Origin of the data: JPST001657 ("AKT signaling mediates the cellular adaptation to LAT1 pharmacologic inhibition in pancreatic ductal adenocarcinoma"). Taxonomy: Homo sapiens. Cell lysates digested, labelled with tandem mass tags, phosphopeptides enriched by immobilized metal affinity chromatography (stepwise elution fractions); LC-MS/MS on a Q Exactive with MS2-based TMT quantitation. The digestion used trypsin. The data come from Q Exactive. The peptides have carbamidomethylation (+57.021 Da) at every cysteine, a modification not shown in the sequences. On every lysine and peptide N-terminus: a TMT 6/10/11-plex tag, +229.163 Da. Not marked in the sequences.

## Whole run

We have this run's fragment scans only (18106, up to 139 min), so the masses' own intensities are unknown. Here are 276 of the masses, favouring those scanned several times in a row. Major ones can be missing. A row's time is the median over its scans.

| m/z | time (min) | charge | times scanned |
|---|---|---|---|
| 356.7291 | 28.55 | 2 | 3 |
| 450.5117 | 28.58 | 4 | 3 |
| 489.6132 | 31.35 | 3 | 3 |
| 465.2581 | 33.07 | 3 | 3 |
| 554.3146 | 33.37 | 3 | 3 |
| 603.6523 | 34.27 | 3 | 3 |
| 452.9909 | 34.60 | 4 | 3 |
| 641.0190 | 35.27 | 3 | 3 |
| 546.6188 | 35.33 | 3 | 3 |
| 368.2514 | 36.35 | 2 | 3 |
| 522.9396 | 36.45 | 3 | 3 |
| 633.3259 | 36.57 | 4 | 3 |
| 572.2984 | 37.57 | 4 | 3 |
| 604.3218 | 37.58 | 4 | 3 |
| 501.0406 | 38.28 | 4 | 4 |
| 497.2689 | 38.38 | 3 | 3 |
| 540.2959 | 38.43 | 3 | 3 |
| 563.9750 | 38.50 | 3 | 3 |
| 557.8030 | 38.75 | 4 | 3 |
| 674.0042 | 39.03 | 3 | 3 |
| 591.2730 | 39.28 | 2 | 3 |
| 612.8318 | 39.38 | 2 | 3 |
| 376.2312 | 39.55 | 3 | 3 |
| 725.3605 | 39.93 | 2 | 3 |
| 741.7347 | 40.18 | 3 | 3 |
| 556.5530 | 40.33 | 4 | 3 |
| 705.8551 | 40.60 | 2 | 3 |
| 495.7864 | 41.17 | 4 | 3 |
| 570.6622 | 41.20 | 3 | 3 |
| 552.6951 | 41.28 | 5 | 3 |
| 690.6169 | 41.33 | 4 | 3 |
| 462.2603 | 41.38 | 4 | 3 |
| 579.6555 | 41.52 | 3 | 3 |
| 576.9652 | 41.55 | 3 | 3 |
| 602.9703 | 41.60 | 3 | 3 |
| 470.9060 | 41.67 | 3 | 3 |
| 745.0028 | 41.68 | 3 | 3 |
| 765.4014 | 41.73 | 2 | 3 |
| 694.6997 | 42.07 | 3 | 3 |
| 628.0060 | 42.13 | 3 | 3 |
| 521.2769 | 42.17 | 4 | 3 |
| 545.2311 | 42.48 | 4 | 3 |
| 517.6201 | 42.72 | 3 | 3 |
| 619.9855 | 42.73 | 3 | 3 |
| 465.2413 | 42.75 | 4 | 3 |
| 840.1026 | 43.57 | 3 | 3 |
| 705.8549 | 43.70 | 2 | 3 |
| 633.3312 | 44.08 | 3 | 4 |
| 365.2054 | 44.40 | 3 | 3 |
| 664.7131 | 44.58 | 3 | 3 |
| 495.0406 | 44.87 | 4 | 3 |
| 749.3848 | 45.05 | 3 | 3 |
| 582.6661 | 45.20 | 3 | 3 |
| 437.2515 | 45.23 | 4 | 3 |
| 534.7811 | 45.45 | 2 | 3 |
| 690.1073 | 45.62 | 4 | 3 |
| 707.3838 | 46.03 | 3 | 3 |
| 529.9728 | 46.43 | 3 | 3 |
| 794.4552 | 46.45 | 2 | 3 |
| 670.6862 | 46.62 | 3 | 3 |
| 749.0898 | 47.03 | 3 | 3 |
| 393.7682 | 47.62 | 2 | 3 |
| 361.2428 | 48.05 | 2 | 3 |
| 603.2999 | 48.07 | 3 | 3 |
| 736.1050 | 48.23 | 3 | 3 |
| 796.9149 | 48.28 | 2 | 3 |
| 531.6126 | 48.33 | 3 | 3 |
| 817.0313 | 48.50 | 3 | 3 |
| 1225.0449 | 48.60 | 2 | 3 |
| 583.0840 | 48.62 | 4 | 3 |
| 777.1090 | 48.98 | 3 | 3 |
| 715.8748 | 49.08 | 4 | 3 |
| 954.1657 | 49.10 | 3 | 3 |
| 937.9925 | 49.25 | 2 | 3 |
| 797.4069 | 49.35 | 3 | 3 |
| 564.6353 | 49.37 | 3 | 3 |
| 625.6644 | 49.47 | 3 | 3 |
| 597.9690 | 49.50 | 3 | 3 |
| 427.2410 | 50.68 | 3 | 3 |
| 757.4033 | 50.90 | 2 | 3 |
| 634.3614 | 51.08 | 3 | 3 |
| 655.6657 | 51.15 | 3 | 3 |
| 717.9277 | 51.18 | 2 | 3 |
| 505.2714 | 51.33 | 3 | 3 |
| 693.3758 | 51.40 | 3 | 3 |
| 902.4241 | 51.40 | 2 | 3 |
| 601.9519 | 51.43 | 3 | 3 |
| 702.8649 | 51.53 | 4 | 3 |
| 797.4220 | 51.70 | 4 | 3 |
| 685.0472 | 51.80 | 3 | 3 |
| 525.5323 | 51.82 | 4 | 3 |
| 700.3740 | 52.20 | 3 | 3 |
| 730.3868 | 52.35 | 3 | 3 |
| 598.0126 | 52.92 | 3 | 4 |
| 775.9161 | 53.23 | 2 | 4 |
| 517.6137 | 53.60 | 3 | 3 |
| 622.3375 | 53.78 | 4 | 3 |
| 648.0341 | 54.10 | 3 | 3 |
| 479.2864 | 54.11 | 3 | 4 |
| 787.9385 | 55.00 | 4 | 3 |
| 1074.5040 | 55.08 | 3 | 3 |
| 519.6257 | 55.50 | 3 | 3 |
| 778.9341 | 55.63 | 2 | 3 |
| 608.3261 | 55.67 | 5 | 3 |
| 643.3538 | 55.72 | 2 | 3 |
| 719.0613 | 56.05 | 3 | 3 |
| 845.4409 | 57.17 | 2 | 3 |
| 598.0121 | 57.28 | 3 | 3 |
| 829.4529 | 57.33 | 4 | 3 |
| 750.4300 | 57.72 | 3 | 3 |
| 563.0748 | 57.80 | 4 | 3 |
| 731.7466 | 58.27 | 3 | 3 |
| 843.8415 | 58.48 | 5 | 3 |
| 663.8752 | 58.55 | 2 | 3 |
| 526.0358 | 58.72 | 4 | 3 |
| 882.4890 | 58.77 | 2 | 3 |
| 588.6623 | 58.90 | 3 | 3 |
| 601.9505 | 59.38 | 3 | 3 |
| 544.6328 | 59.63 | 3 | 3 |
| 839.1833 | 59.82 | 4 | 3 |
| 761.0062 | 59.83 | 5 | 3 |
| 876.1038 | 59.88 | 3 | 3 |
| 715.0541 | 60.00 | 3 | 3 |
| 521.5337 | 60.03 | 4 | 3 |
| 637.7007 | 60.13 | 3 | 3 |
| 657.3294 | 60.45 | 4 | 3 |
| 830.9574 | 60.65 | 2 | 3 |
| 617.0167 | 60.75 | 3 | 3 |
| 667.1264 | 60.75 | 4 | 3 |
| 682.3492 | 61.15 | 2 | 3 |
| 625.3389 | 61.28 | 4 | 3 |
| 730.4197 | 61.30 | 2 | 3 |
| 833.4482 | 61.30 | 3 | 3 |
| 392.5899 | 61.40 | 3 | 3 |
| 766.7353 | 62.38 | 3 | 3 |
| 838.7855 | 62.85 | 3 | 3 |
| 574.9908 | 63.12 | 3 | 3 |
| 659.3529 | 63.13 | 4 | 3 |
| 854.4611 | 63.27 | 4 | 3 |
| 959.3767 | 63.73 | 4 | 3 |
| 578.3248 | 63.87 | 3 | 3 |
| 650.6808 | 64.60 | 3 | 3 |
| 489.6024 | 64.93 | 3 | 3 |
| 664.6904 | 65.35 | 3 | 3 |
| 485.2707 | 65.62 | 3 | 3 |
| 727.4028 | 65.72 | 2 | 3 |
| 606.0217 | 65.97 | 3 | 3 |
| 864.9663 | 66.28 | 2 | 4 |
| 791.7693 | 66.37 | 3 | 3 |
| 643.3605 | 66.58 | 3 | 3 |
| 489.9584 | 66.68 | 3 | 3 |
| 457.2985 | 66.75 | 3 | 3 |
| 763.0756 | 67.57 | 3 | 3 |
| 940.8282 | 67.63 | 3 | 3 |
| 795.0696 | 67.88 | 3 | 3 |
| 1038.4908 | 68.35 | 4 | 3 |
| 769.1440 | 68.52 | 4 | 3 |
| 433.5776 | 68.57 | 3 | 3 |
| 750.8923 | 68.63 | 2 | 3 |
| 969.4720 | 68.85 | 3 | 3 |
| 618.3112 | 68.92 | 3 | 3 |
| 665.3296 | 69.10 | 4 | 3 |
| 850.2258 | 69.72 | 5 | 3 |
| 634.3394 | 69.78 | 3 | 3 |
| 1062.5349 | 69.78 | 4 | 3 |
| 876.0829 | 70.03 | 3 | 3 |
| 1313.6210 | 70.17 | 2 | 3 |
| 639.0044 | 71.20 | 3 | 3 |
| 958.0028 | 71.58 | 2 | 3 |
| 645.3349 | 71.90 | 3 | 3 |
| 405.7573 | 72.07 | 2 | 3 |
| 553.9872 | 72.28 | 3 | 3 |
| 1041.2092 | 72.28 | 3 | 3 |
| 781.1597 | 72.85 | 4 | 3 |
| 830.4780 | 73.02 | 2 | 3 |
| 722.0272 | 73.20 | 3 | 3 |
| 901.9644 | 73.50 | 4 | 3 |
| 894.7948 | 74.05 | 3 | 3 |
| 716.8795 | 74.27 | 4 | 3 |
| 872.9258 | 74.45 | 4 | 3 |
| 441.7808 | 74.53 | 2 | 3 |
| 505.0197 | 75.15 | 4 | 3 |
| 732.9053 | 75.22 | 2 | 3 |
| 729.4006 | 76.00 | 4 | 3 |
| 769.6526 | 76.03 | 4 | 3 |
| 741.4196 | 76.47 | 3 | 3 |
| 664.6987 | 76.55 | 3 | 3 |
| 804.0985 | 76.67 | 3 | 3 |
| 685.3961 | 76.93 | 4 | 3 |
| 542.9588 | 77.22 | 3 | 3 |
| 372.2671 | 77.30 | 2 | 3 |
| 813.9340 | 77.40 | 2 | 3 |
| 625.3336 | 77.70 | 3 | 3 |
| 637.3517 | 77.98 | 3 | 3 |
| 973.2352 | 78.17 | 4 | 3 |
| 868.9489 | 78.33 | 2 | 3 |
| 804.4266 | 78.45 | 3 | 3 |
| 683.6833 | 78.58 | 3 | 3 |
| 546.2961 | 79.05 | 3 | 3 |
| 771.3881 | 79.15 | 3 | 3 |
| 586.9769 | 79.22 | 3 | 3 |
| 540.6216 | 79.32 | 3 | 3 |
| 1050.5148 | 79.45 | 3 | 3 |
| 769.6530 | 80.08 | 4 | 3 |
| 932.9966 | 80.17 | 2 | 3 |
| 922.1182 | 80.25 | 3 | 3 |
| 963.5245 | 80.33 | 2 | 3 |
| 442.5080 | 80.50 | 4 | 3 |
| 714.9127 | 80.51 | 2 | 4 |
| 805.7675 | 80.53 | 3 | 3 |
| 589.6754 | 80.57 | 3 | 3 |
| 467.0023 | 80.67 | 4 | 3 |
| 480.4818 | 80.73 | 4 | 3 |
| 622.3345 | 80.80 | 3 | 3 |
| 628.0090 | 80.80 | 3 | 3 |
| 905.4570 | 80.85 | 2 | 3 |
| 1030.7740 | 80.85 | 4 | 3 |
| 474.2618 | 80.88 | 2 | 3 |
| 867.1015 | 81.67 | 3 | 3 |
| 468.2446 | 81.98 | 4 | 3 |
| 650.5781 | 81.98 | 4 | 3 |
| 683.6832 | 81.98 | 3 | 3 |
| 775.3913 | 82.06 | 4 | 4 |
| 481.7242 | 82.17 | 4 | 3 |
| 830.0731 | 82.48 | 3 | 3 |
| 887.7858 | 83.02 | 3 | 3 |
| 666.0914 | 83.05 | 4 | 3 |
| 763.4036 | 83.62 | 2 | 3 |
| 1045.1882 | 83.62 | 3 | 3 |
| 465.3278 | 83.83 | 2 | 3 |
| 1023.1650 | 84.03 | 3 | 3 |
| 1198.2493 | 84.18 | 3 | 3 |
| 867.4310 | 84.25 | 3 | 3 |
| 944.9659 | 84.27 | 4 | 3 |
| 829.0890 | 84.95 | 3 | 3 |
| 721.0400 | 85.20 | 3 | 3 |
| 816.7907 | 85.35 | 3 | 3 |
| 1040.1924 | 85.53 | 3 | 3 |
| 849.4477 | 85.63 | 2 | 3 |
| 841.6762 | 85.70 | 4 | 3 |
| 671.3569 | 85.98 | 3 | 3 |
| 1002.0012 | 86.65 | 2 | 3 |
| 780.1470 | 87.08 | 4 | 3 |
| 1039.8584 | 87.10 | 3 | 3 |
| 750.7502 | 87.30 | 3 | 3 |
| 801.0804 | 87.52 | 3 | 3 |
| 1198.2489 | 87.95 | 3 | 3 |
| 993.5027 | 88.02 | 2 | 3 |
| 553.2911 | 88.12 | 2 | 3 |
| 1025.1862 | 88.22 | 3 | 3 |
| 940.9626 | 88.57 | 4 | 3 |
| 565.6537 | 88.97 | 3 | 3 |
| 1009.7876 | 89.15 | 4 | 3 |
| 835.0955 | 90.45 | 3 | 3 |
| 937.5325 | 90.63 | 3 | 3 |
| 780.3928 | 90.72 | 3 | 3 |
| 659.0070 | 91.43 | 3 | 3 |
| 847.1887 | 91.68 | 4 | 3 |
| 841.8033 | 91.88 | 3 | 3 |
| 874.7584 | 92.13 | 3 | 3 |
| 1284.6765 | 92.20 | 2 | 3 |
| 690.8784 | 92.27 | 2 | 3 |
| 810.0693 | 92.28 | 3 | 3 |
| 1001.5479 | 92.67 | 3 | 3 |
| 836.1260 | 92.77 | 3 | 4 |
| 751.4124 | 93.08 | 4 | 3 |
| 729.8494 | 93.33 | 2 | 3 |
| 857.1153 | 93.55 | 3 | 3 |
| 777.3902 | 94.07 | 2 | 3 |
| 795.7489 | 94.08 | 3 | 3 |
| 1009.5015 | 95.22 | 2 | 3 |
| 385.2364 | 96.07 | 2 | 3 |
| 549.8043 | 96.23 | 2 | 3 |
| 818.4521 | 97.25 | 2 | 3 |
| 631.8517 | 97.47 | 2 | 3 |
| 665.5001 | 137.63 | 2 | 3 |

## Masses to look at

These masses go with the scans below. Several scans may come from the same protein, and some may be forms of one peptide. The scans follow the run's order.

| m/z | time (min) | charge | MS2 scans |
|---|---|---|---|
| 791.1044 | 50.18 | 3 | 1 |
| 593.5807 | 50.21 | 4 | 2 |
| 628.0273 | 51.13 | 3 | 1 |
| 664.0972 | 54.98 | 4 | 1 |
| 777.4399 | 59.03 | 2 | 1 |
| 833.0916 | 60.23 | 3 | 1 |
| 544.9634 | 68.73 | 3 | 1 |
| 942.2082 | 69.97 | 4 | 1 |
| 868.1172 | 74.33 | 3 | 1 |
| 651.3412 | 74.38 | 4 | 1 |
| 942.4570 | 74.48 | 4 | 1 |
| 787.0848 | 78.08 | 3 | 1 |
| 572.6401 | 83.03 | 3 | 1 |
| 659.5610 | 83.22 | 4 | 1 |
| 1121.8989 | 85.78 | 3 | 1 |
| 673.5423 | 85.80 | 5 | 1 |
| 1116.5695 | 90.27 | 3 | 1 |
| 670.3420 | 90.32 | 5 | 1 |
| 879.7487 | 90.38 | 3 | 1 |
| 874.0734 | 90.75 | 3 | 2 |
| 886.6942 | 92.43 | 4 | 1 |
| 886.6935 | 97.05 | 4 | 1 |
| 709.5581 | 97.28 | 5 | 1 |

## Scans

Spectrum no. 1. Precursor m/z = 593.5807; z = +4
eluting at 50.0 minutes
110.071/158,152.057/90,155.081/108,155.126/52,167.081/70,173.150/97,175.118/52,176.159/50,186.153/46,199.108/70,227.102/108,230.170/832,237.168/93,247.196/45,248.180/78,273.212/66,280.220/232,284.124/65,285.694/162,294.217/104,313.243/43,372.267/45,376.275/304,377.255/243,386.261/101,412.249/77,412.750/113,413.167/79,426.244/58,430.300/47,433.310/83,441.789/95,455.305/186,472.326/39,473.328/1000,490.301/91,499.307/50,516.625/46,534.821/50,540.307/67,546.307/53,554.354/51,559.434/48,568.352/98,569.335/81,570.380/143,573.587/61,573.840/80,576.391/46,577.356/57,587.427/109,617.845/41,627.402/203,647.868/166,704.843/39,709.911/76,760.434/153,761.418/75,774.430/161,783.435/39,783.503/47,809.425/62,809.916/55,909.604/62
Peaks accounted for:
376.28 y(1)
473.33 y(2)
237.17 y(2)++
570.38 y(3)
285.69 y(3)++
627.40 y(4)
372.27 b(2)++
909.60 b(4)-H3PO4
455.31 b(4)-H3PO4++
568.35 b(6)-H3PO4++
709.91 b(9)-H3PO4++
774.43 b(10)-H3PO4++
284.12 internal-PEG
413.17 internal-EPEG
230.17 intact tag
Best match: RKPS(+79.97)PEPEGEVGPPK 99%

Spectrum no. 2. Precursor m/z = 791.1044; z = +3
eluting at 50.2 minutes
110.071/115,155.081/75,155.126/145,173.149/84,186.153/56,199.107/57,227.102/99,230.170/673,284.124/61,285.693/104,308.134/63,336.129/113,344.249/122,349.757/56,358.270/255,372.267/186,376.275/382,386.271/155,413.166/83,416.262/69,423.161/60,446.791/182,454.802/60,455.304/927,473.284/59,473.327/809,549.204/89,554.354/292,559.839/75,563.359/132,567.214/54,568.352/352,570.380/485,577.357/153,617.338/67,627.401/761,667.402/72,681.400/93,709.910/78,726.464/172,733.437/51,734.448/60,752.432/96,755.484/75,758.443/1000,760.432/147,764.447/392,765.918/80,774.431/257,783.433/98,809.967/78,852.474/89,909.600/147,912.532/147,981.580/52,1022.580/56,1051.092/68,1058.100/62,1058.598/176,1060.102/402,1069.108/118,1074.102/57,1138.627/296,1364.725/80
Same neutral mass as scan 1, at another charge and at about the same time. Shared peaks include that scan's b(2)++, y(1), y(2), y(3), y(3)++ and y(4).
Peaks accounted for:
376.28 y(1)
473.33 y(2)
570.38 y(3)
285.69 y(3)++
627.40 y(4)
726.46 y(5)
912.53 y(7)
1138.63 y(9)
1364.73 y(11)
386.27 b(1)
372.27 b(2)++
617.34 b(6)++
909.60 b(4)-H3PO4
455.30 b(4)-H3PO4++
568.35 b(6)-H3PO4++
681.40 b(8)-H3PO4++
709.91 b(9)-H3PO4++
774.43 b(10)-H3PO4++
852.47 b(12)-H3PO4++
758.44 precursor-H3PO4+++
155.08 internal-GP
199.11 internal-PE-CO
227.10 internal-PE
284.12 internal-PEG
413.17 internal-EPEG
230.17 intact tag
Best match: RKPS(+79.97)PEPEGEVGPPK 99%

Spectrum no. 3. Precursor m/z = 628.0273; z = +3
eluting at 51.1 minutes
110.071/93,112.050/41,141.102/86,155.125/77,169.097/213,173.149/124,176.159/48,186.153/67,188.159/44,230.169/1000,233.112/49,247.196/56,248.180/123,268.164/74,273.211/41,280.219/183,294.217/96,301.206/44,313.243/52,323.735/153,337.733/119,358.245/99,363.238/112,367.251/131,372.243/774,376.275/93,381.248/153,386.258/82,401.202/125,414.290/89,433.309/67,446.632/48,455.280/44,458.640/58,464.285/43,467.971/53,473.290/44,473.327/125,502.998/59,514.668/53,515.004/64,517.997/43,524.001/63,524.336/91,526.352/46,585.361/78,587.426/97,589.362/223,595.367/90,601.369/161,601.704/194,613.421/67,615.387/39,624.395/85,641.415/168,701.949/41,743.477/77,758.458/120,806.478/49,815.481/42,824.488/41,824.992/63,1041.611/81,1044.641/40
Peaks accounted for: -
Best match: not identified

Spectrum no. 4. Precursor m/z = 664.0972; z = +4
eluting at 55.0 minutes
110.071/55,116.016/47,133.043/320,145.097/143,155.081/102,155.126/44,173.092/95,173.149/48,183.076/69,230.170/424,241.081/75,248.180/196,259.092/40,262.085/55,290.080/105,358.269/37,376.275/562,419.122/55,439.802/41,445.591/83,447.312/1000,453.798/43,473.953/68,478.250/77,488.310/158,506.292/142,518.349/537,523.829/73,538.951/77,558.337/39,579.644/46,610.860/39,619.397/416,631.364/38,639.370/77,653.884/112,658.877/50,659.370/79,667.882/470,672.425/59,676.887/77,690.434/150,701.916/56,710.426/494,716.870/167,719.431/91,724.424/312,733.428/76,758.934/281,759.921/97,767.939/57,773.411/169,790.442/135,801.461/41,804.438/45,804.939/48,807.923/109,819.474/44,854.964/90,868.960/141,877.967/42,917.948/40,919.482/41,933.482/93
Peaks accounted for:
376.28 y(1)
447.31 y(2)
518.35 y(3)
619.40 y(4)
690.43 y(5)
819.47 y(6)
453.80 b(3)++
716.87 b(9)++
478.25 b(9)+++
773.41 b(10)++
917.95 b(12)++
672.43 y(5)-H2O
801.46 y(6)-H2O
488.31 b(4)-H3PO4++
523.83 b(5)-H3PO4++
610.86 b(7)-H3PO4++
639.37 b(8)-H3PO4++
667.88 b(9)-H3PO4++
724.42 b(10)-H3PO4++
804.44 b(11)-H3PO4++
868.96 b(12)-H3PO4++
933.48 b(13)-H3PO4++
145.10 internal-AT-CO
155.08 internal-AT-H2O
173.09 internal-AT
241.08 internal-EE-H2O
259.09 internal-EE
262.09 internal-CE-CO
290.08 internal-CE
419.12 internal-CEE
133.04 C(cam) immonium
230.17 intact tag
804.94 b(11)-H3PO4++ 13C
Best match: RKYS(+79.97)ASSGGLCEEATAAK 98%

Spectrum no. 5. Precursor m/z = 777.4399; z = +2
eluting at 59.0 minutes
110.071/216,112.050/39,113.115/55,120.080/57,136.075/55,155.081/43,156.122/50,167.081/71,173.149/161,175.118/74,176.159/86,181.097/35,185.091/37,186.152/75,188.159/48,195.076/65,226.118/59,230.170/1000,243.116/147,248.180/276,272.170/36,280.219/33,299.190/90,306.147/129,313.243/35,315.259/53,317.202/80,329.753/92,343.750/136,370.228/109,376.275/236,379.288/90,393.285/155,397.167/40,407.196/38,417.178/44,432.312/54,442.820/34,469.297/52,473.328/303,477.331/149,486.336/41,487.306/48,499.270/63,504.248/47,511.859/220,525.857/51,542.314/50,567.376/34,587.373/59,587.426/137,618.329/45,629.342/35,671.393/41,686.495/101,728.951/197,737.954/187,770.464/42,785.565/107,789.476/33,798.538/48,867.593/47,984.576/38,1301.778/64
Peaks accounted for:
376.28 y(1)
473.33 y(2)
587.37 y(3)
397.17 b(1)
370.23 b(2)-H3PO4
469.30 b(3)-H3PO4
671.39 b(5)-H3PO4
770.46 b(6)-H3PO4
230.17 intact tag
Best match: S(+79.97)AVTTVVNPK 45%; SAVT(+79.97)TVVNPK 20%; SAVTT(+79.97)VVNPK 20%
Localization is not certain.

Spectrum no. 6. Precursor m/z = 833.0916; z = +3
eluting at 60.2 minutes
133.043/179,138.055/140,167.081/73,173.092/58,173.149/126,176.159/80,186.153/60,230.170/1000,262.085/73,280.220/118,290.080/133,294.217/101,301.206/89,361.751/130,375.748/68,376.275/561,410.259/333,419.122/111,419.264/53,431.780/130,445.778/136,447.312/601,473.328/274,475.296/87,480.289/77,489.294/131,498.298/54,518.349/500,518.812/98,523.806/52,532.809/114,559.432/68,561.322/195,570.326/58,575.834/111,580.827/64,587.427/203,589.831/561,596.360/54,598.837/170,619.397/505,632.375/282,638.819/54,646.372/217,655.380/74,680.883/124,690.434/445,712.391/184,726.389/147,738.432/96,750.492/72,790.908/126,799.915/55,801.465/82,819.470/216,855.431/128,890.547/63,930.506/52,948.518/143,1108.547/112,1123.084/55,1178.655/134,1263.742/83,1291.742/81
Relative to scan 4, the neutral mass is about 156.11 Da lighter. Recurring here: scan 4's y(1), y(2), y(3), y(4), y(5) and y(6). Moved by the same mass, divided by the ion's charge: scan 4's b(3)++ to 375.75 (b(2)++ here), b(9)++ to 638.82 (b(8)++ here).
Peaks accounted for:
376.28 y(1)
447.31 y(2)
518.35 y(3)
619.40 y(4)
690.43 y(5)
819.47 y(6)
948.52 y(7)
1108.55 y(8)
587.43 b(1)
294.22 b(1)++
750.49 b(2)
375.75 b(2)++
638.82 b(8)++
801.47 y(6)-H2O
930.51 y(7)-H2O
410.26 b(3)-H3PO4++
890.55 b(4)-H3PO4
445.78 b(4)-H3PO4++
489.29 b(5)-H3PO4++
532.81 b(6)-H3PO4++
561.32 b(7)-H3PO4++
1178.66 b(8)-H3PO4
589.83 b(8)-H3PO4++
1291.74 b(9)-H3PO4
646.37 b(9)-H3PO4++
726.39 b(10)-H3PO4++
855.43 b(12)-H3PO4++
559.43 a(1)
173.09 internal-AT
262.09 internal-CE-CO
290.08 internal-CE
419.12 internal-CEE
133.04 C(cam) immonium
230.17 intact tag
Best match: KYS(+79.97)ASSGGLCEEATAAK 95%

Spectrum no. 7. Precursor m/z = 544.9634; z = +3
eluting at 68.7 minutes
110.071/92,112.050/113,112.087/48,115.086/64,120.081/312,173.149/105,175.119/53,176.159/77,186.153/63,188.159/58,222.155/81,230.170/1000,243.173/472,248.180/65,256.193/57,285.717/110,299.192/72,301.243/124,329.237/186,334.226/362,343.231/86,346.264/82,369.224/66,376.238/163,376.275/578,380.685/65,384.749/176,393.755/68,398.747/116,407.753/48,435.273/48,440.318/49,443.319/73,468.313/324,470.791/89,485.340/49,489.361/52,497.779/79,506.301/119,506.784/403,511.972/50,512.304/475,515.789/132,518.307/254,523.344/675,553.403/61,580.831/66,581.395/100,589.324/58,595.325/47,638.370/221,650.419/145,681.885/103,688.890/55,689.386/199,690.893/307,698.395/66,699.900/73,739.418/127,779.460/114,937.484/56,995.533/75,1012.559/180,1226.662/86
Peaks accounted for:
376.28 y(1)
523.34 y(2)
638.37 y(3)
739.42 y(4)
329.24 b(1)
485.34 b(2)
243.17 b(2)++
937.48 y(6)-H3PO4
468.31 b(2)-NH3
581.40 b(3)-NH3
334.23 b(4)-H3PO4++
398.75 b(5)-H3PO4++
1012.56 b(7)-H3PO4
506.78 b(7)-H3PO4++
301.24 a(1)
512.30 precursor-H3PO4+++
112.09 R-NH3 immonium
120.08 F immonium
230.17 intact tag
Best match: VRLS(+79.97)ETDFK 98%

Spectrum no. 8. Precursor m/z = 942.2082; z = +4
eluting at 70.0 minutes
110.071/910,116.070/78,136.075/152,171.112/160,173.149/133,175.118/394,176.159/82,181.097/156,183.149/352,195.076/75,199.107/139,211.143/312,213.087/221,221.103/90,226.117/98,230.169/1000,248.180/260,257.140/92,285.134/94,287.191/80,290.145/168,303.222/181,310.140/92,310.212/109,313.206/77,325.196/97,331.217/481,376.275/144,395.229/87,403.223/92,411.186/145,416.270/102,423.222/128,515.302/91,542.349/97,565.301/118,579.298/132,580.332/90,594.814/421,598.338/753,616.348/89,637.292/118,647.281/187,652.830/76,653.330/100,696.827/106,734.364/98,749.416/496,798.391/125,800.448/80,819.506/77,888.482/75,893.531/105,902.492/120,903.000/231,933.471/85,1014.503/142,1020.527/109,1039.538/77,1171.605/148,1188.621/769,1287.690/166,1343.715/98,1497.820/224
Peaks accounted for:
175.12 y(1)
290.15 y(2)
647.28 y(5)
1188.62 y(8)
594.81 y(8)++
1287.69 y(9)
1497.82 y(11)
749.42 y(11)++
331.22 b(1)
515.30 b(3)
616.35 b(4)
637.29 b(9)++
1171.61 y(8)-NH3
598.34 b(4)-H2O
303.22 a(1)
171.11 internal-TP-CO
181.10 internal-TP-H2O
183.15 internal-PL-CO
199.11 internal-TP
211.14 internal-PL
213.09 internal-PD
226.12 internal-PQ
257.14 internal-HF-CO
285.13 internal-HF
310.14 internal-PDP
310.21 internal-PLV
411.19 internal-PTPD
423.22 internal-PDPL
542.35 internal-PSK
110.07 H immonium
136.08 Y immonium
230.17 intact tag
Best match: TPSTPQS(+79.97)QHFYQM(+15.99)PTPDPLVPSKPMEDR 50%; TPST(+79.97)PQSQHFYQM(+15.99)PTPDPLVPSKPMEDR 35%
Localization is not certain.

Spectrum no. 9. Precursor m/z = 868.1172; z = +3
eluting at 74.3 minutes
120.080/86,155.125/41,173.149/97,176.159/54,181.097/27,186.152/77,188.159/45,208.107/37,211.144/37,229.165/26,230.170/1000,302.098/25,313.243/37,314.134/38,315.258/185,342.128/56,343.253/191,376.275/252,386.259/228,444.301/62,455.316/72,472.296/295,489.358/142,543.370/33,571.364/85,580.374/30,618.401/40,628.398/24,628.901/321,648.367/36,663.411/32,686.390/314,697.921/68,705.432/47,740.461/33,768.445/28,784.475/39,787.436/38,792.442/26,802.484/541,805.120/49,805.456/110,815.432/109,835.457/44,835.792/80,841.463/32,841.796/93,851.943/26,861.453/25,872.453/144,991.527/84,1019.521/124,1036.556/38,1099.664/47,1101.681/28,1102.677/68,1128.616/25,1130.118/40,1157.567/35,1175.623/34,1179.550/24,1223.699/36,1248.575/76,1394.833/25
Peaks accounted for:
376.28 y(1)
489.36 y(2)
618.40 y(3)
705.43 y(4)
802.48 y(5)
580.37 y(6)++
628.90 y(7)++
343.25 b(1)
472.30 b(2)
571.36 b(3)
686.39 b(4)
815.43 b(5)
872.45 b(6)
1019.52 b(7)
1179.55 b(8)
784.48 y(5)-H2O
663.41 y(8)-H3PO4++
1248.58 b(9)-H3PO4
851.94 b(11)-H3PO4++
315.26 a(1)
444.30 a(2)
543.37 a(3)
787.44 a(5)
991.53 a(7)
835.46 precursor-H3PO4+++
302.10 internal-DEG
314.13 internal-PSE
455.32 internal-PK
768.45 internal-PKPSE
120.08 F immonium
230.17 intact tag
835.79 precursor-H3PO4+++ 13C
Best match: IEVDEGFCS(+79.97)PKPSEIK 99%

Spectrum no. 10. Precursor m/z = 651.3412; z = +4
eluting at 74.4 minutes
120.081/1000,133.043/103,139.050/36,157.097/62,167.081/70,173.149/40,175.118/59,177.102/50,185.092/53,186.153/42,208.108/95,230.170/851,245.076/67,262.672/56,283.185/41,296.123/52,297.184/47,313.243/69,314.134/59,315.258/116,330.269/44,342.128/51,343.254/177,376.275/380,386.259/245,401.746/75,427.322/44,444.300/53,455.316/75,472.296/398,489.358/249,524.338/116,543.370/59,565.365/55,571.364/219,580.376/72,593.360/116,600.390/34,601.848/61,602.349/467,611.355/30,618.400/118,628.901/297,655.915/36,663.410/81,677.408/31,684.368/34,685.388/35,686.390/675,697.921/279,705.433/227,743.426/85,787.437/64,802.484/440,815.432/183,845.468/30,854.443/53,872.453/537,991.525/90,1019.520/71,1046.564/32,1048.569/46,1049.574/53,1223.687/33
The same neutral mass as scan 9, at another charge and at about the same time. Shared peaks include that scan's b(7), y(1), y(2), y(3), y(4), y(5), y(6)++ and y(7)++.
Peaks accounted for:
376.28 y(1)
489.36 y(2)
618.40 y(3)
705.43 y(4)
802.48 y(5)
401.75 y(5)++
580.38 y(6)++
628.90 y(7)++
343.25 b(1)
472.30 b(2)
571.36 b(3)
686.39 b(4)
815.43 b(5)
872.45 b(6)
1019.52 b(7)
600.39 y(3)-H2O
663.41 y(8)-H3PO4++
743.43 y(9)-H3PO4++
845.47 y(11)-H3PO4++
854.44 b(6)-H2O
315.26 a(1)
444.30 a(2)
543.37 a(3)
787.44 a(5)
991.53 a(7)
157.10 internal-PS-CO
167.08 internal-PS-H2O
185.09 internal-PS
245.08 internal-DE
296.12 internal-PSE-H2O
314.13 internal-PSE
427.32 internal-PK-CO
455.32 internal-PK
120.08 F immonium
133.04 C(cam) immonium
230.17 intact tag
Best match: IEVDEGFCS(+79.97)PKPSEIK 99%

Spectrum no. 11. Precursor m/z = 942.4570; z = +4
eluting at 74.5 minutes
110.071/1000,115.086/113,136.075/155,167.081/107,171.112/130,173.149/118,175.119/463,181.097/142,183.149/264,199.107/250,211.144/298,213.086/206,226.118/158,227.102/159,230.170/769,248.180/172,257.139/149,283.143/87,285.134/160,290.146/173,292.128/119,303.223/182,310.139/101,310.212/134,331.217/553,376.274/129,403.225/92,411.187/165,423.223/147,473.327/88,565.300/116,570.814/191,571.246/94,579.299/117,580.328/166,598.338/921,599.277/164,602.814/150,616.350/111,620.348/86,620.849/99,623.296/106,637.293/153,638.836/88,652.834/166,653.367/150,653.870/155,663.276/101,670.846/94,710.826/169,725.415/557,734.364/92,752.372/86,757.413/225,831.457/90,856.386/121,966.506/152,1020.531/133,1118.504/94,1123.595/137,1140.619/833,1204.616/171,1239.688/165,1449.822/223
Peaks accounted for:
175.12 y(1)
290.15 y(2)
663.28 y(5)
1020.53 y(6)
1204.62 y(8)
602.81 y(8)++
757.41 y(11)++
331.22 b(1)
616.35 b(4)
637.29 b(9)++
710.83 b(10)++
856.39 b(12)++
599.28 y(5)-CH4SO
1140.62 y(8)-CH4SO
570.81 y(8)-CH4SO++
1239.69 y(9)-CH4SO
1449.82 y(11)-CH4SO
725.42 y(11)-CH4SO++
598.34 b(4)-H2O
1118.50 b(8)-H2O
303.22 a(1)
310.14 internal-PDP
310.21 internal-PLV
411.19 internal-PTPD
423.22 internal-PDPL
110.07 H immonium
136.08 Y immonium
230.17 intact tag
Best match: TPSTPQS(+79.97)QHFYQMPTPDPLVPSKPM(+15.99)EDR isolated at M+1 50%; TPST(+79.97)PQSQHFYQMPTPDPLVPSKPM(+15.99)EDR isolated at M+1 25%; TPS(+79.97)TPQSQHFYQMPTPDPLVPSKPM(+15.99)EDR isolated at M+1 10%
Localization is not certain.

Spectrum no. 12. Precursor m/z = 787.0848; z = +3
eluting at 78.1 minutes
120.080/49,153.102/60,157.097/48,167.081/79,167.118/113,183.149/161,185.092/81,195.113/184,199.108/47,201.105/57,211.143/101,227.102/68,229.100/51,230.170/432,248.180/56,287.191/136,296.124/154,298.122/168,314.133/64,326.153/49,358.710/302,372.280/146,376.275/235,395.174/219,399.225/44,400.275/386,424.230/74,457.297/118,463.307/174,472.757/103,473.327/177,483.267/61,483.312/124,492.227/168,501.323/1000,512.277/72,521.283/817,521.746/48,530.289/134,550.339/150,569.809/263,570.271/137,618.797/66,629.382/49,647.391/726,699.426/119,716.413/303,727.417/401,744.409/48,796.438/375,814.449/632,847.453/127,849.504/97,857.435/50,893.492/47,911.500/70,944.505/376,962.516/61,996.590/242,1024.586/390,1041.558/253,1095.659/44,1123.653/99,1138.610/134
Peaks accounted for:
376.28 y(1)
463.31 y(2)
550.34 y(3)
647.39 y(4)
521.75 y(7)++
570.27 y(8)++
618.80 y(9)++
287.19 b(1)
400.28 b(2)
501.32 b(3)
727.42 b(5)
814.45 b(6)
911.50 b(7)
1024.59 b(8)
1123.65 b(9)
629.38 y(4)-H2O
716.41 y(5)-H3PO4
358.71 y(5)-H3PO4++
847.45 y(6)-H3PO4
424.23 y(6)-H3PO4++
944.51 y(7)-H3PO4
472.76 y(7)-H3PO4++
1041.56 y(8)-H3PO4
521.28 y(8)-H3PO4++
1138.61 y(9)-H3PO4
569.81 y(9)-H3PO4++
483.31 b(3)-H2O
796.44 b(6)-H2O
893.49 b(7)-H2O
372.28 a(2)
473.33 a(3)
699.43 a(5)
996.59 a(8)
1095.66 a(9)
157.10 internal-SP-CO
167.08 internal-SP-H2O
167.12 internal-PP-CO
183.15 internal-PI-CO
185.09 internal-SP
195.11 internal-PP
199.11 internal-TP
201.11 internal-PM-CO
211.14 internal-PI
227.10 internal-PE
229.10 internal-PM
296.12 internal-PES-H2O
314.13 internal-PES
326.15 internal-PPM
230.17 intact tag
Best match: GLTPESPIVPPPMS(+79.97)PSSK 99%

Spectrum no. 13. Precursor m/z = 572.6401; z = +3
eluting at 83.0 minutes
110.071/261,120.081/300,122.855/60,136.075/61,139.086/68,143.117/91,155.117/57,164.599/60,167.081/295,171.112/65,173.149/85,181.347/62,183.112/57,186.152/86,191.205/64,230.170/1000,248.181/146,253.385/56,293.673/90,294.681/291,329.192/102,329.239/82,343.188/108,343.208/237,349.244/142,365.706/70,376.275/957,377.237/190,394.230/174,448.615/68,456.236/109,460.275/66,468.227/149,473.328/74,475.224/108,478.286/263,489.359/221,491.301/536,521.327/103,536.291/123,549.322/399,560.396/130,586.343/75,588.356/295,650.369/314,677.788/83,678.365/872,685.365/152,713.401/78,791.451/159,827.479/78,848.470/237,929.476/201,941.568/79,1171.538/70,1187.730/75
Peaks accounted for:
376.28 y(1)
491.30 y(2)
588.36 y(3)
294.68 y(3)++
377.24 b(1)
478.29 b(2)
549.32 b(3)
678.37 b(4)
791.45 b(5)
848.47 b(6)
329.19 y(4)-H3PO4++
827.48 y(6)-H3PO4
460.28 b(2)-H2O
349.24 a(1)
521.33 a(3)
650.37 a(4)
143.12 internal-LG-CO
171.11 internal-LG
120.08 F immonium
230.17 intact tag
Best match: FTAELGLS(+79.97)PDK 99%

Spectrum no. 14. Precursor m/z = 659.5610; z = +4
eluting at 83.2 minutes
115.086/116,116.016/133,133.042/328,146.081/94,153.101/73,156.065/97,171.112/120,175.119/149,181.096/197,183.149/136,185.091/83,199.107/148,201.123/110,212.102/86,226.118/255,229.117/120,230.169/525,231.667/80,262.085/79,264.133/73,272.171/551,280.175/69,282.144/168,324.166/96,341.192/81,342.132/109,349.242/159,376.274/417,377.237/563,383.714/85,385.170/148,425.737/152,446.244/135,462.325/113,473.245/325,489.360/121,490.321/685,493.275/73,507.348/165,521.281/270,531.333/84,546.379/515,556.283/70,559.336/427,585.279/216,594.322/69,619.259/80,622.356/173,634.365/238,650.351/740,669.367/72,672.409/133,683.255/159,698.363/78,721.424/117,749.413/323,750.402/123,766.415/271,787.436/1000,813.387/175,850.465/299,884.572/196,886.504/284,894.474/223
Peaks accounted for:
175.12 y(1)
272.17 y(2)
683.26 y(5)
342.13 y(5)++
377.24 b(1)
490.32 b(2)
650.35 b(3)
749.41 b(4)
850.47 b(5)
341.19 y(3)-H3PO4
585.28 y(5)-H3PO4
619.26 y(5)-CH4SO
698.36 y(6)-H3PO4
813.39 y(7)-H3PO4
349.24 a(1)
462.33 a(2)
622.36 a(3)
721.42 a(4)
133.04 C(cam) immonium
230.17 intact tag
Best match: FICVTPTTCSNTIDLPM(+15.99)S(+79.97)PR 99%

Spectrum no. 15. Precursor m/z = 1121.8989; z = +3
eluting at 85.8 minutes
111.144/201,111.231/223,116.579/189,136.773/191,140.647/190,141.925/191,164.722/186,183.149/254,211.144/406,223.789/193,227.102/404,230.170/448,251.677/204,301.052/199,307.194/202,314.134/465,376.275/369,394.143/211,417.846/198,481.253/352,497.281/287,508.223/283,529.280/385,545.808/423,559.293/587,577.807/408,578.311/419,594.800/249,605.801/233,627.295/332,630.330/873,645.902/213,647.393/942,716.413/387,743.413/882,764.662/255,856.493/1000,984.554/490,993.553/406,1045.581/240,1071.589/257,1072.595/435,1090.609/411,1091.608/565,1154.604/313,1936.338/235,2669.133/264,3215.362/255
Peaks accounted for:
376.28 y(1)
647.39 y(4)
559.29 b(3)
630.33 b(4)
743.41 b(5)
856.49 b(6)
984.55 b(7)
1071.59 b(8)
716.41 y(5)-H3PO4
529.28 y(8)-H3PO4++
1154.60 y(9)-H3PO4
577.81 y(9)-H3PO4++
314.13 internal-PES
230.17 intact tag
578.31 y(9)-H3PO4++ 13C
Best match: EAEALLQSM(+15.99)GLTPESPIVPPPM(+15.99)S(+79.97)PSSK 90%

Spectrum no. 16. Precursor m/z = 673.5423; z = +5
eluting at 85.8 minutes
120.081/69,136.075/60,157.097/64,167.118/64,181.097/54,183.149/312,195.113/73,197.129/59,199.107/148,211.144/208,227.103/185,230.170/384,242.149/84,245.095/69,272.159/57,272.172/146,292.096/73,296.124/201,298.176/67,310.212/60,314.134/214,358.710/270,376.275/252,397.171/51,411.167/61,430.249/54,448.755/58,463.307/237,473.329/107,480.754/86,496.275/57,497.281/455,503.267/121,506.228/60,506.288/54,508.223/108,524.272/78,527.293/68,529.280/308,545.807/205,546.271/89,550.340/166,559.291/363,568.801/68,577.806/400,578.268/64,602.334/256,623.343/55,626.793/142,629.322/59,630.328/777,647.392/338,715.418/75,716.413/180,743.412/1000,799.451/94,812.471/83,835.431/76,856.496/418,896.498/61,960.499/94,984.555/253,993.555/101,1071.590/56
The same neutral mass as scan 15, in a different charge state and at about the same time. The peaks in common include that scan's b(3), b(4), b(5), b(6), b(7), b(8), y(1) and y(4).
Peaks accounted for:
376.28 y(1)
463.31 y(2)
550.34 y(3)
647.39 y(4)
578.27 y(8)++
626.79 y(9)++
430.25 b(2)
559.29 b(3)
630.33 b(4)
743.41 b(5)
856.50 b(6)
984.56 b(7)
1071.59 b(8)
716.41 y(5)-H3PO4
358.71 y(5)-H3PO4++
960.50 y(7)-H3PO4
480.75 y(7)-H3PO4++
529.28 y(8)-H3PO4++
546.27 y(8)-CH4SO++
577.81 y(9)-H3PO4++
602.33 a(4)
715.42 a(5)
167.12 internal-PP-CO
181.10 internal-TP-H2O
183.15 internal-PI-CO
195.11 internal-PP
197.13 internal-VP
199.11 internal-TP
211.14 internal-PI
227.10 internal-PE
242.15 internal-LQ
245.10 internal-PM(+15.99)
272.16 internal-GLT
292.10 internal-SM(+15.99)G
296.12 internal-PES-H2O
298.18 internal-SPI
310.21 internal-PIV
314.13 internal-PES
524.27 internal-PESPI
623.34 internal-PESPIV
230.17 intact tag
Best match: EAEALLQSM(+15.99)GLTPESPIVPPPM(+15.99)S(+79.97)PSSK 99%

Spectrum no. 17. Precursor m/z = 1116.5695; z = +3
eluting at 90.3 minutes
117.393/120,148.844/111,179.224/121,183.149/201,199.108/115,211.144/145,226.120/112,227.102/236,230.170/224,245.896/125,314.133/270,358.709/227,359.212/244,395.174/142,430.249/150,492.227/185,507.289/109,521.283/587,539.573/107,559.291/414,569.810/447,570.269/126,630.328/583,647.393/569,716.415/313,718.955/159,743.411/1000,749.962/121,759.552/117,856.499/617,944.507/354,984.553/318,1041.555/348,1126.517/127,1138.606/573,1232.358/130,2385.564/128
Relative to scan 15, this peptide measures about 15.99 Da lighter. Recurring here: that scan's b(3), b(4), b(5), b(6), b(7) and y(4).
Peaks accounted for:
647.39 y(4)
359.21 b(1)
430.25 b(2)
559.29 b(3)
630.33 b(4)
743.41 b(5)
856.50 b(6)
984.55 b(7)
716.42 y(5)-H3PO4
358.71 y(5)-H3PO4++
183.15 internal-PI-CO
199.11 internal-TP
211.14 internal-PI
227.10 internal-PE
314.13 internal-PES
230.17 intact tag
Best match: EAEALLQSMGLTPESPIVPPPM(+15.99)S(+79.97)PSSK 80%

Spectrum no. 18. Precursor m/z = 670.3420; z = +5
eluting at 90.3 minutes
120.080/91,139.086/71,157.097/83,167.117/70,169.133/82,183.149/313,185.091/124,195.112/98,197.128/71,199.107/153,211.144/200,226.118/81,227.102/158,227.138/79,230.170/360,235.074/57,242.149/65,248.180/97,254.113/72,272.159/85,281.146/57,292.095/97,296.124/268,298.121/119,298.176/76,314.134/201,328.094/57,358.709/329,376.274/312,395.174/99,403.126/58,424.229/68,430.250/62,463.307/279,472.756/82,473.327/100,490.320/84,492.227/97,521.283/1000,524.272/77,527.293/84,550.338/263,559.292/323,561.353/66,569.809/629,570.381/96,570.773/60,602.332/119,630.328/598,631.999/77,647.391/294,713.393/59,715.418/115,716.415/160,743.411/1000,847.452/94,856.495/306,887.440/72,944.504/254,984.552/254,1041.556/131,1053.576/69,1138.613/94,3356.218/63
Relative to scan 15, the neutral mass is about 16.00 Da lighter. The peaks in common include scan 15's b(3), b(4), b(5), b(6), b(7), y(1) and y(4).
Peaks accounted for:
376.27 y(1)
463.31 y(2)
550.34 y(3)
647.39 y(4)
430.25 b(2)
559.29 b(3)
630.33 b(4)
743.41 b(5)
856.50 b(6)
984.55 b(7)
716.42 y(5)-H2O
358.71 y(5)-H2O++
847.45 y(6)-H2O
424.23 y(6)-H2O++
944.50 y(7)-H2O
472.76 y(7)-H2O++
1041.56 y(8)-H2O
521.28 y(8)-H2O++
1138.61 y(9)-H2O
569.81 y(9)-H2O++
1053.58 b(8)-H2O
602.33 a(4)
715.42 a(5)
157.10 internal-SP-CO
167.12 internal-PP-CO
169.13 internal-VP-CO
183.15 internal-PI-CO
185.09 internal-SP
195.11 internal-PP
197.13 internal-VP
199.11 internal-PE-CO
211.14 internal-PI
227.10 internal-PE
235.07 internal-SM(+15.99)
242.15 internal-LQ
292.10 internal-SM(+15.99)G
296.12 internal-PES-H2O
298.18 internal-SPI
314.13 internal-PES
524.27 internal-PESPI
230.17 intact tag
Best match: EAEALLQSM(+15.99)GLT(+79.97)PESPIVPPPMSPSSK 55%; EAEALLQSMGLTPESPIVPPPM(+15.99)S(+79.97)PSSK 35%
Localization is not certain.

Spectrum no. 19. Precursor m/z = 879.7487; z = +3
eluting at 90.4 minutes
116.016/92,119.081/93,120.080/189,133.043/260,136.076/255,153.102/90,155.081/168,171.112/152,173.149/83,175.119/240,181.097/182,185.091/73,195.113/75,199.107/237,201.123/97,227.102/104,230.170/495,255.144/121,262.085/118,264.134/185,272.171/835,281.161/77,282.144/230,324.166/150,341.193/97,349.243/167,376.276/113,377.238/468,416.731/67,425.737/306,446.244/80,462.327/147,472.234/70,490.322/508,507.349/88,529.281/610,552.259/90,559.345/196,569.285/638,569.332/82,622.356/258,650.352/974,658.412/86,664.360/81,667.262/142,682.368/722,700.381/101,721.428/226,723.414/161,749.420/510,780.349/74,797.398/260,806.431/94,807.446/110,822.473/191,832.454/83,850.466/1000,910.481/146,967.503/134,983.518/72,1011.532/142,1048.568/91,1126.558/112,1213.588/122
Peaks accounted for:
175.12 y(1)
272.17 y(2)
377.24 b(1)
490.32 b(2)
650.35 b(3)
749.42 b(4)
850.47 b(5)
1048.57 b(7)
255.14 y(2)-NH3
341.19 y(3)-H3PO4
832.45 b(5)-H2O
349.24 a(1)
462.33 a(2)
622.36 a(3)
721.43 a(4)
822.47 a(5)
120.08 F immonium
133.04 C(cam) immonium
230.17 intact tag
Best match: FICVTPTTCSNTIDLPM(+15.99)S(+79.97)PR isolated at M+2 85%

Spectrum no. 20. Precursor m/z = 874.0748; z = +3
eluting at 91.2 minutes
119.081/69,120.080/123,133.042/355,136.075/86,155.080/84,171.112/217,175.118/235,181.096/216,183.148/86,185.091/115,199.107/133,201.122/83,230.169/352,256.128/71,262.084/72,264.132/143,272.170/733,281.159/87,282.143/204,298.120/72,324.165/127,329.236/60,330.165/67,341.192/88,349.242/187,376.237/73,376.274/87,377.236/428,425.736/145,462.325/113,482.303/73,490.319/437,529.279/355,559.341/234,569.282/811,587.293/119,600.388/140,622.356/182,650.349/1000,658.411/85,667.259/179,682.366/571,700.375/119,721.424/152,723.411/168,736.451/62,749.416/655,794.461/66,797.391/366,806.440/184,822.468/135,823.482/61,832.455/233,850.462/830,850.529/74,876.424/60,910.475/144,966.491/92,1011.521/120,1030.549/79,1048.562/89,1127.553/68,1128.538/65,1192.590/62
Peaks accounted for:
175.12 y(1)
272.17 y(2)
667.26 y(5)
377.24 b(1)
490.32 b(2)
650.35 b(3)
749.42 b(4)
850.46 b(5)
1048.56 b(7)
341.19 y(3)-H3PO4
569.28 y(5)-H3PO4
682.37 y(6)-H3PO4
797.39 y(7)-H3PO4
910.48 y(8)-H3PO4
1011.52 y(9)-H3PO4
832.46 b(5)-H2O
1030.55 b(7)-H2O
349.24 a(1)
462.33 a(2)
622.36 a(3)
721.42 a(4)
822.47 a(5)
171.11 internal-TP-CO
181.10 internal-TP-H2O
199.11 internal-TP
201.12 internal-VT
262.08 internal-TC
330.17 internal-TID
120.08 F immonium
133.04 C(cam) immonium
230.17 intact tag
Best match: FICVTPTTCSNTIDLPMS(+79.97)PR isolated at M+1 98%

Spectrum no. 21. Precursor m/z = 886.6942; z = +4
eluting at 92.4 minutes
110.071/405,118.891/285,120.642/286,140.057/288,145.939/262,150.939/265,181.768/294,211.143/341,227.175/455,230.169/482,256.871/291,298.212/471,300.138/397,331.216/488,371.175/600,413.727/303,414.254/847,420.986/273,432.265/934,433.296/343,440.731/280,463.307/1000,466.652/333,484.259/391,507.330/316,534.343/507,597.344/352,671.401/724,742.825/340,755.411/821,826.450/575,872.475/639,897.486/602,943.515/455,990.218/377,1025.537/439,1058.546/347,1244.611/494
Peaks accounted for:
463.31 y(2)
534.34 y(3)
671.40 y(4)
872.48 y(7)
943.52 y(8)
1058.55 y(9)
1244.61 y(11)
331.22 b(1)
432.27 b(2)
755.41 b(5)
826.45 b(6)
897.49 b(7)
1025.54 b(8)
414.25 b(2)-H2O
227.18 internal-LI
298.21 internal-ALI
300.14 internal-PMA
371.18 internal-PMAA
484.26 internal-PMAAL
597.34 internal-PMAALI
110.07 H immonium
230.17 intact tag
Best match: TTPPEAAQNGQS(+79.97)PMAALILVADN(+0.98)AGGSHASK 85%

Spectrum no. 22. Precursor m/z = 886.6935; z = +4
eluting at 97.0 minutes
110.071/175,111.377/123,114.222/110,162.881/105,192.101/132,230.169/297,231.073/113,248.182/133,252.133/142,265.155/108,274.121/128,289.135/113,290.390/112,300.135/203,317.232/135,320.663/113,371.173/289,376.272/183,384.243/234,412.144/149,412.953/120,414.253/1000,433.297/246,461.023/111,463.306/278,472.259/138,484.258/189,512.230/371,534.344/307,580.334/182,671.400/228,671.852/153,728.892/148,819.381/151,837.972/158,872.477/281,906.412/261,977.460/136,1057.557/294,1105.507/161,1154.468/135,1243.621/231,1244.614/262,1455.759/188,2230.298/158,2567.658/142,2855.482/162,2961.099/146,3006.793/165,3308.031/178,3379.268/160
Peaks accounted for:
376.27 y(1)
463.31 y(2)
534.34 y(3)
671.40 y(4)
872.48 y(7)
472.26 y(8)++
1057.56 y(9)
1243.62 y(11)
671.85 y(12)++
1455.76 y(13)
512.23 b(2)
906.41 b(6)
977.46 b(7)
1105.51 b(8)
414.25 b(2)-H3PO4
274.12 internal-MAA
300.14 internal-PMA
371.17 internal-PMAA
484.26 internal-PMAAL
110.07 H immonium
230.17 intact tag
1244.61 y(11) 13C
Best match: T(+79.97)TPPEAAQN(+0.98)GQSPMAALILVADNAGGSHASK 35%; TT(+79.97)PPEAAQNGQSPMAALILVADNAGGSHASK isolated at M+1 35%; T(+79.97)TPPEAAQNGQSPMAALILVADNAGGSHASK isolated at M+1 15%

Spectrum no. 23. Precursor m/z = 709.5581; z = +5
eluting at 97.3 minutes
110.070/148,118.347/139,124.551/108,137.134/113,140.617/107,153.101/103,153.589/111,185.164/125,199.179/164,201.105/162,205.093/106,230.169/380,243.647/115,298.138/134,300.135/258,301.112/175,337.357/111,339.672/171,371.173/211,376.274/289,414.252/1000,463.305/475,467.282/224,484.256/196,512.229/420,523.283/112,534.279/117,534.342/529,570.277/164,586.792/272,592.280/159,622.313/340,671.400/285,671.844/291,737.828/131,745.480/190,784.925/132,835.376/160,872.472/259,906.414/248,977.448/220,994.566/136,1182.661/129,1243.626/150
Peaks accounted for:
376.27 y(1)
463.31 y(2)
534.34 y(3)
671.40 y(4)
872.47 y(7)
586.79 y(10)++
1243.63 y(11)
622.31 y(11)++
671.84 y(12)++
784.93 y(14)++
512.23 b(2)
835.38 b(5)
906.41 b(6)
977.45 b(7)
414.25 b(2)-H3PO4
298.14 internal-PEA
300.14 internal-PMA
301.11 internal-ADN
371.17 internal-PMAA
484.26 internal-PMAAL
110.07 H immonium
230.17 intact tag
Best match: TT(+79.97)PPEAAQNGQSPMAALILVADNAGGSHASK isolated at M+1 55%; T(+79.97)TPPEAAQN(+0.98)GQSPMAALILVADNAGGSHASK 20%; T(+79.97)TPPEAAQNGQSPMAALILVADNAGGSHASK isolated at M+1 10%

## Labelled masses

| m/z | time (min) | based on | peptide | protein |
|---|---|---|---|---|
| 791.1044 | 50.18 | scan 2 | RKPS(+79.97)PEPEGEVGPPK | IRF2BP2 |
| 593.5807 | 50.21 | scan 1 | RKPS(+79.97)PEPEGEVGPPK | IRF2BP2 |
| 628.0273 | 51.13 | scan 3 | unassigned | - |
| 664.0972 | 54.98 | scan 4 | RKYS(+79.97)ASSGGLCEEATAAK | MED13 |
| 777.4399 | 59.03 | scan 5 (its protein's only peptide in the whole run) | S(+79.97)AVTTVVNPK (site uncertain) | ITGB1 (rests on one peptide) |
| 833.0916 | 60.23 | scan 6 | KYS(+79.97)ASSGGLCEEATAAK | MED13 |
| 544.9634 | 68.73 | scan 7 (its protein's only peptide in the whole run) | VRLS(+79.97)ETDFK | WTAP (rests on one peptide) |
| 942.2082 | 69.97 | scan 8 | TPSTPQS(+79.97)QHFYQM(+15.99)PTPDPLVPSKPMEDR (site uncertain) | MED13 |
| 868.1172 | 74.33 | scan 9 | IEVDEGFCS(+79.97)PKPSEIK | MED13 |
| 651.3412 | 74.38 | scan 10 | IEVDEGFCS(+79.97)PKPSEIK | MED13 |
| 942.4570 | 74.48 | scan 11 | TPSTPQS(+79.97)QHFYQMPTPDPLVPSKPM(+15.99)EDR isolated at M+1 (site uncertain) | MED13 |
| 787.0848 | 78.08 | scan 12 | GLTPESPIVPPPMS(+79.97)PSSK | DYNC1I2 |
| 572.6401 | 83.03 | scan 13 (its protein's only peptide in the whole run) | FTAELGLS(+79.97)PDK | HIC1 (rests on one peptide) |
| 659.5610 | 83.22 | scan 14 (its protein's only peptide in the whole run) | FICVTPTTCSNTIDLPM(+15.99)S(+79.97)PR | STAT3 (rests on one peptide) |
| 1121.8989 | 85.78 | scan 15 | EAEALLQSM(+15.99)GLTPESPIVPPPM(+15.99)S(+79.97)PSSK | DYNC1I2 |
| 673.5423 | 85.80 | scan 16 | EAEALLQSM(+15.99)GLTPESPIVPPPM(+15.99)S(+79.97)PSSK | DYNC1I2 |
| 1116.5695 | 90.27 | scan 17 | EAEALLQSMGLTPESPIVPPPM(+15.99)S(+79.97)PSSK (uncertain) | DYNC1I2, if the peptide is right |
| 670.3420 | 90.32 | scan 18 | EAEALLQSM(+15.99)GLT(+79.97)PESPIVPPPMSPSSK (site uncertain) | DYNC1I2 |
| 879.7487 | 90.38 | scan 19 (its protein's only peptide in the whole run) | FICVTPTTCSNTIDLPM(+15.99)S(+79.97)PR isolated at M+2 | STAT3 (rests on one peptide) |
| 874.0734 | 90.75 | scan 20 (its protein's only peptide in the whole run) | FICVTPTTCSNTIDLPMS(+79.97)PR isolated at M+1 | STAT3 (rests on one peptide) |
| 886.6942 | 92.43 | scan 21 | TTPPEAAQNGQS(+79.97)PMAALILVADN(+0.98)AGGSHASK | IRF2BP2 |
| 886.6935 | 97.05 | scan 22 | T(+79.97)TPPEAAQN(+0.98)GQSPMAALILVADNAGGSHASK (modification uncertain) | IRF2BP2 |
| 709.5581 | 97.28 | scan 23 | TT(+79.97)PPEAAQNGQSPMAALILVADNAGGSHASK isolated at M+1 (modification uncertain) | IRF2BP2 |

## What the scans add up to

- Scans 1, 2, 21, 22 and 23: 2 peptides of Interferon regulatory factor 2-binding protein 2 (IRF2BP2, Q7Z5L9). These scans cover residues 357-371 and 412-442 of its 587 residues.
- Scans 4, 6, 8, 9, 10 and 11: 4 peptides of Mediator of RNA polymerase II transcription subunit 13 (MED13, Q9UHV7). These scans cover residues 392-409, 551-578 and 882-897 of its 2174 residues.
- Scans 12, 15, 16 and 18: 2 peptides of Isoform 2B of Cytoplasmic dynein 1 intermediate chain 2 (DYNC1I2, Q13409-2). These scans cover residues 59-85 of its 632 residues. Scan 17 may belong here too.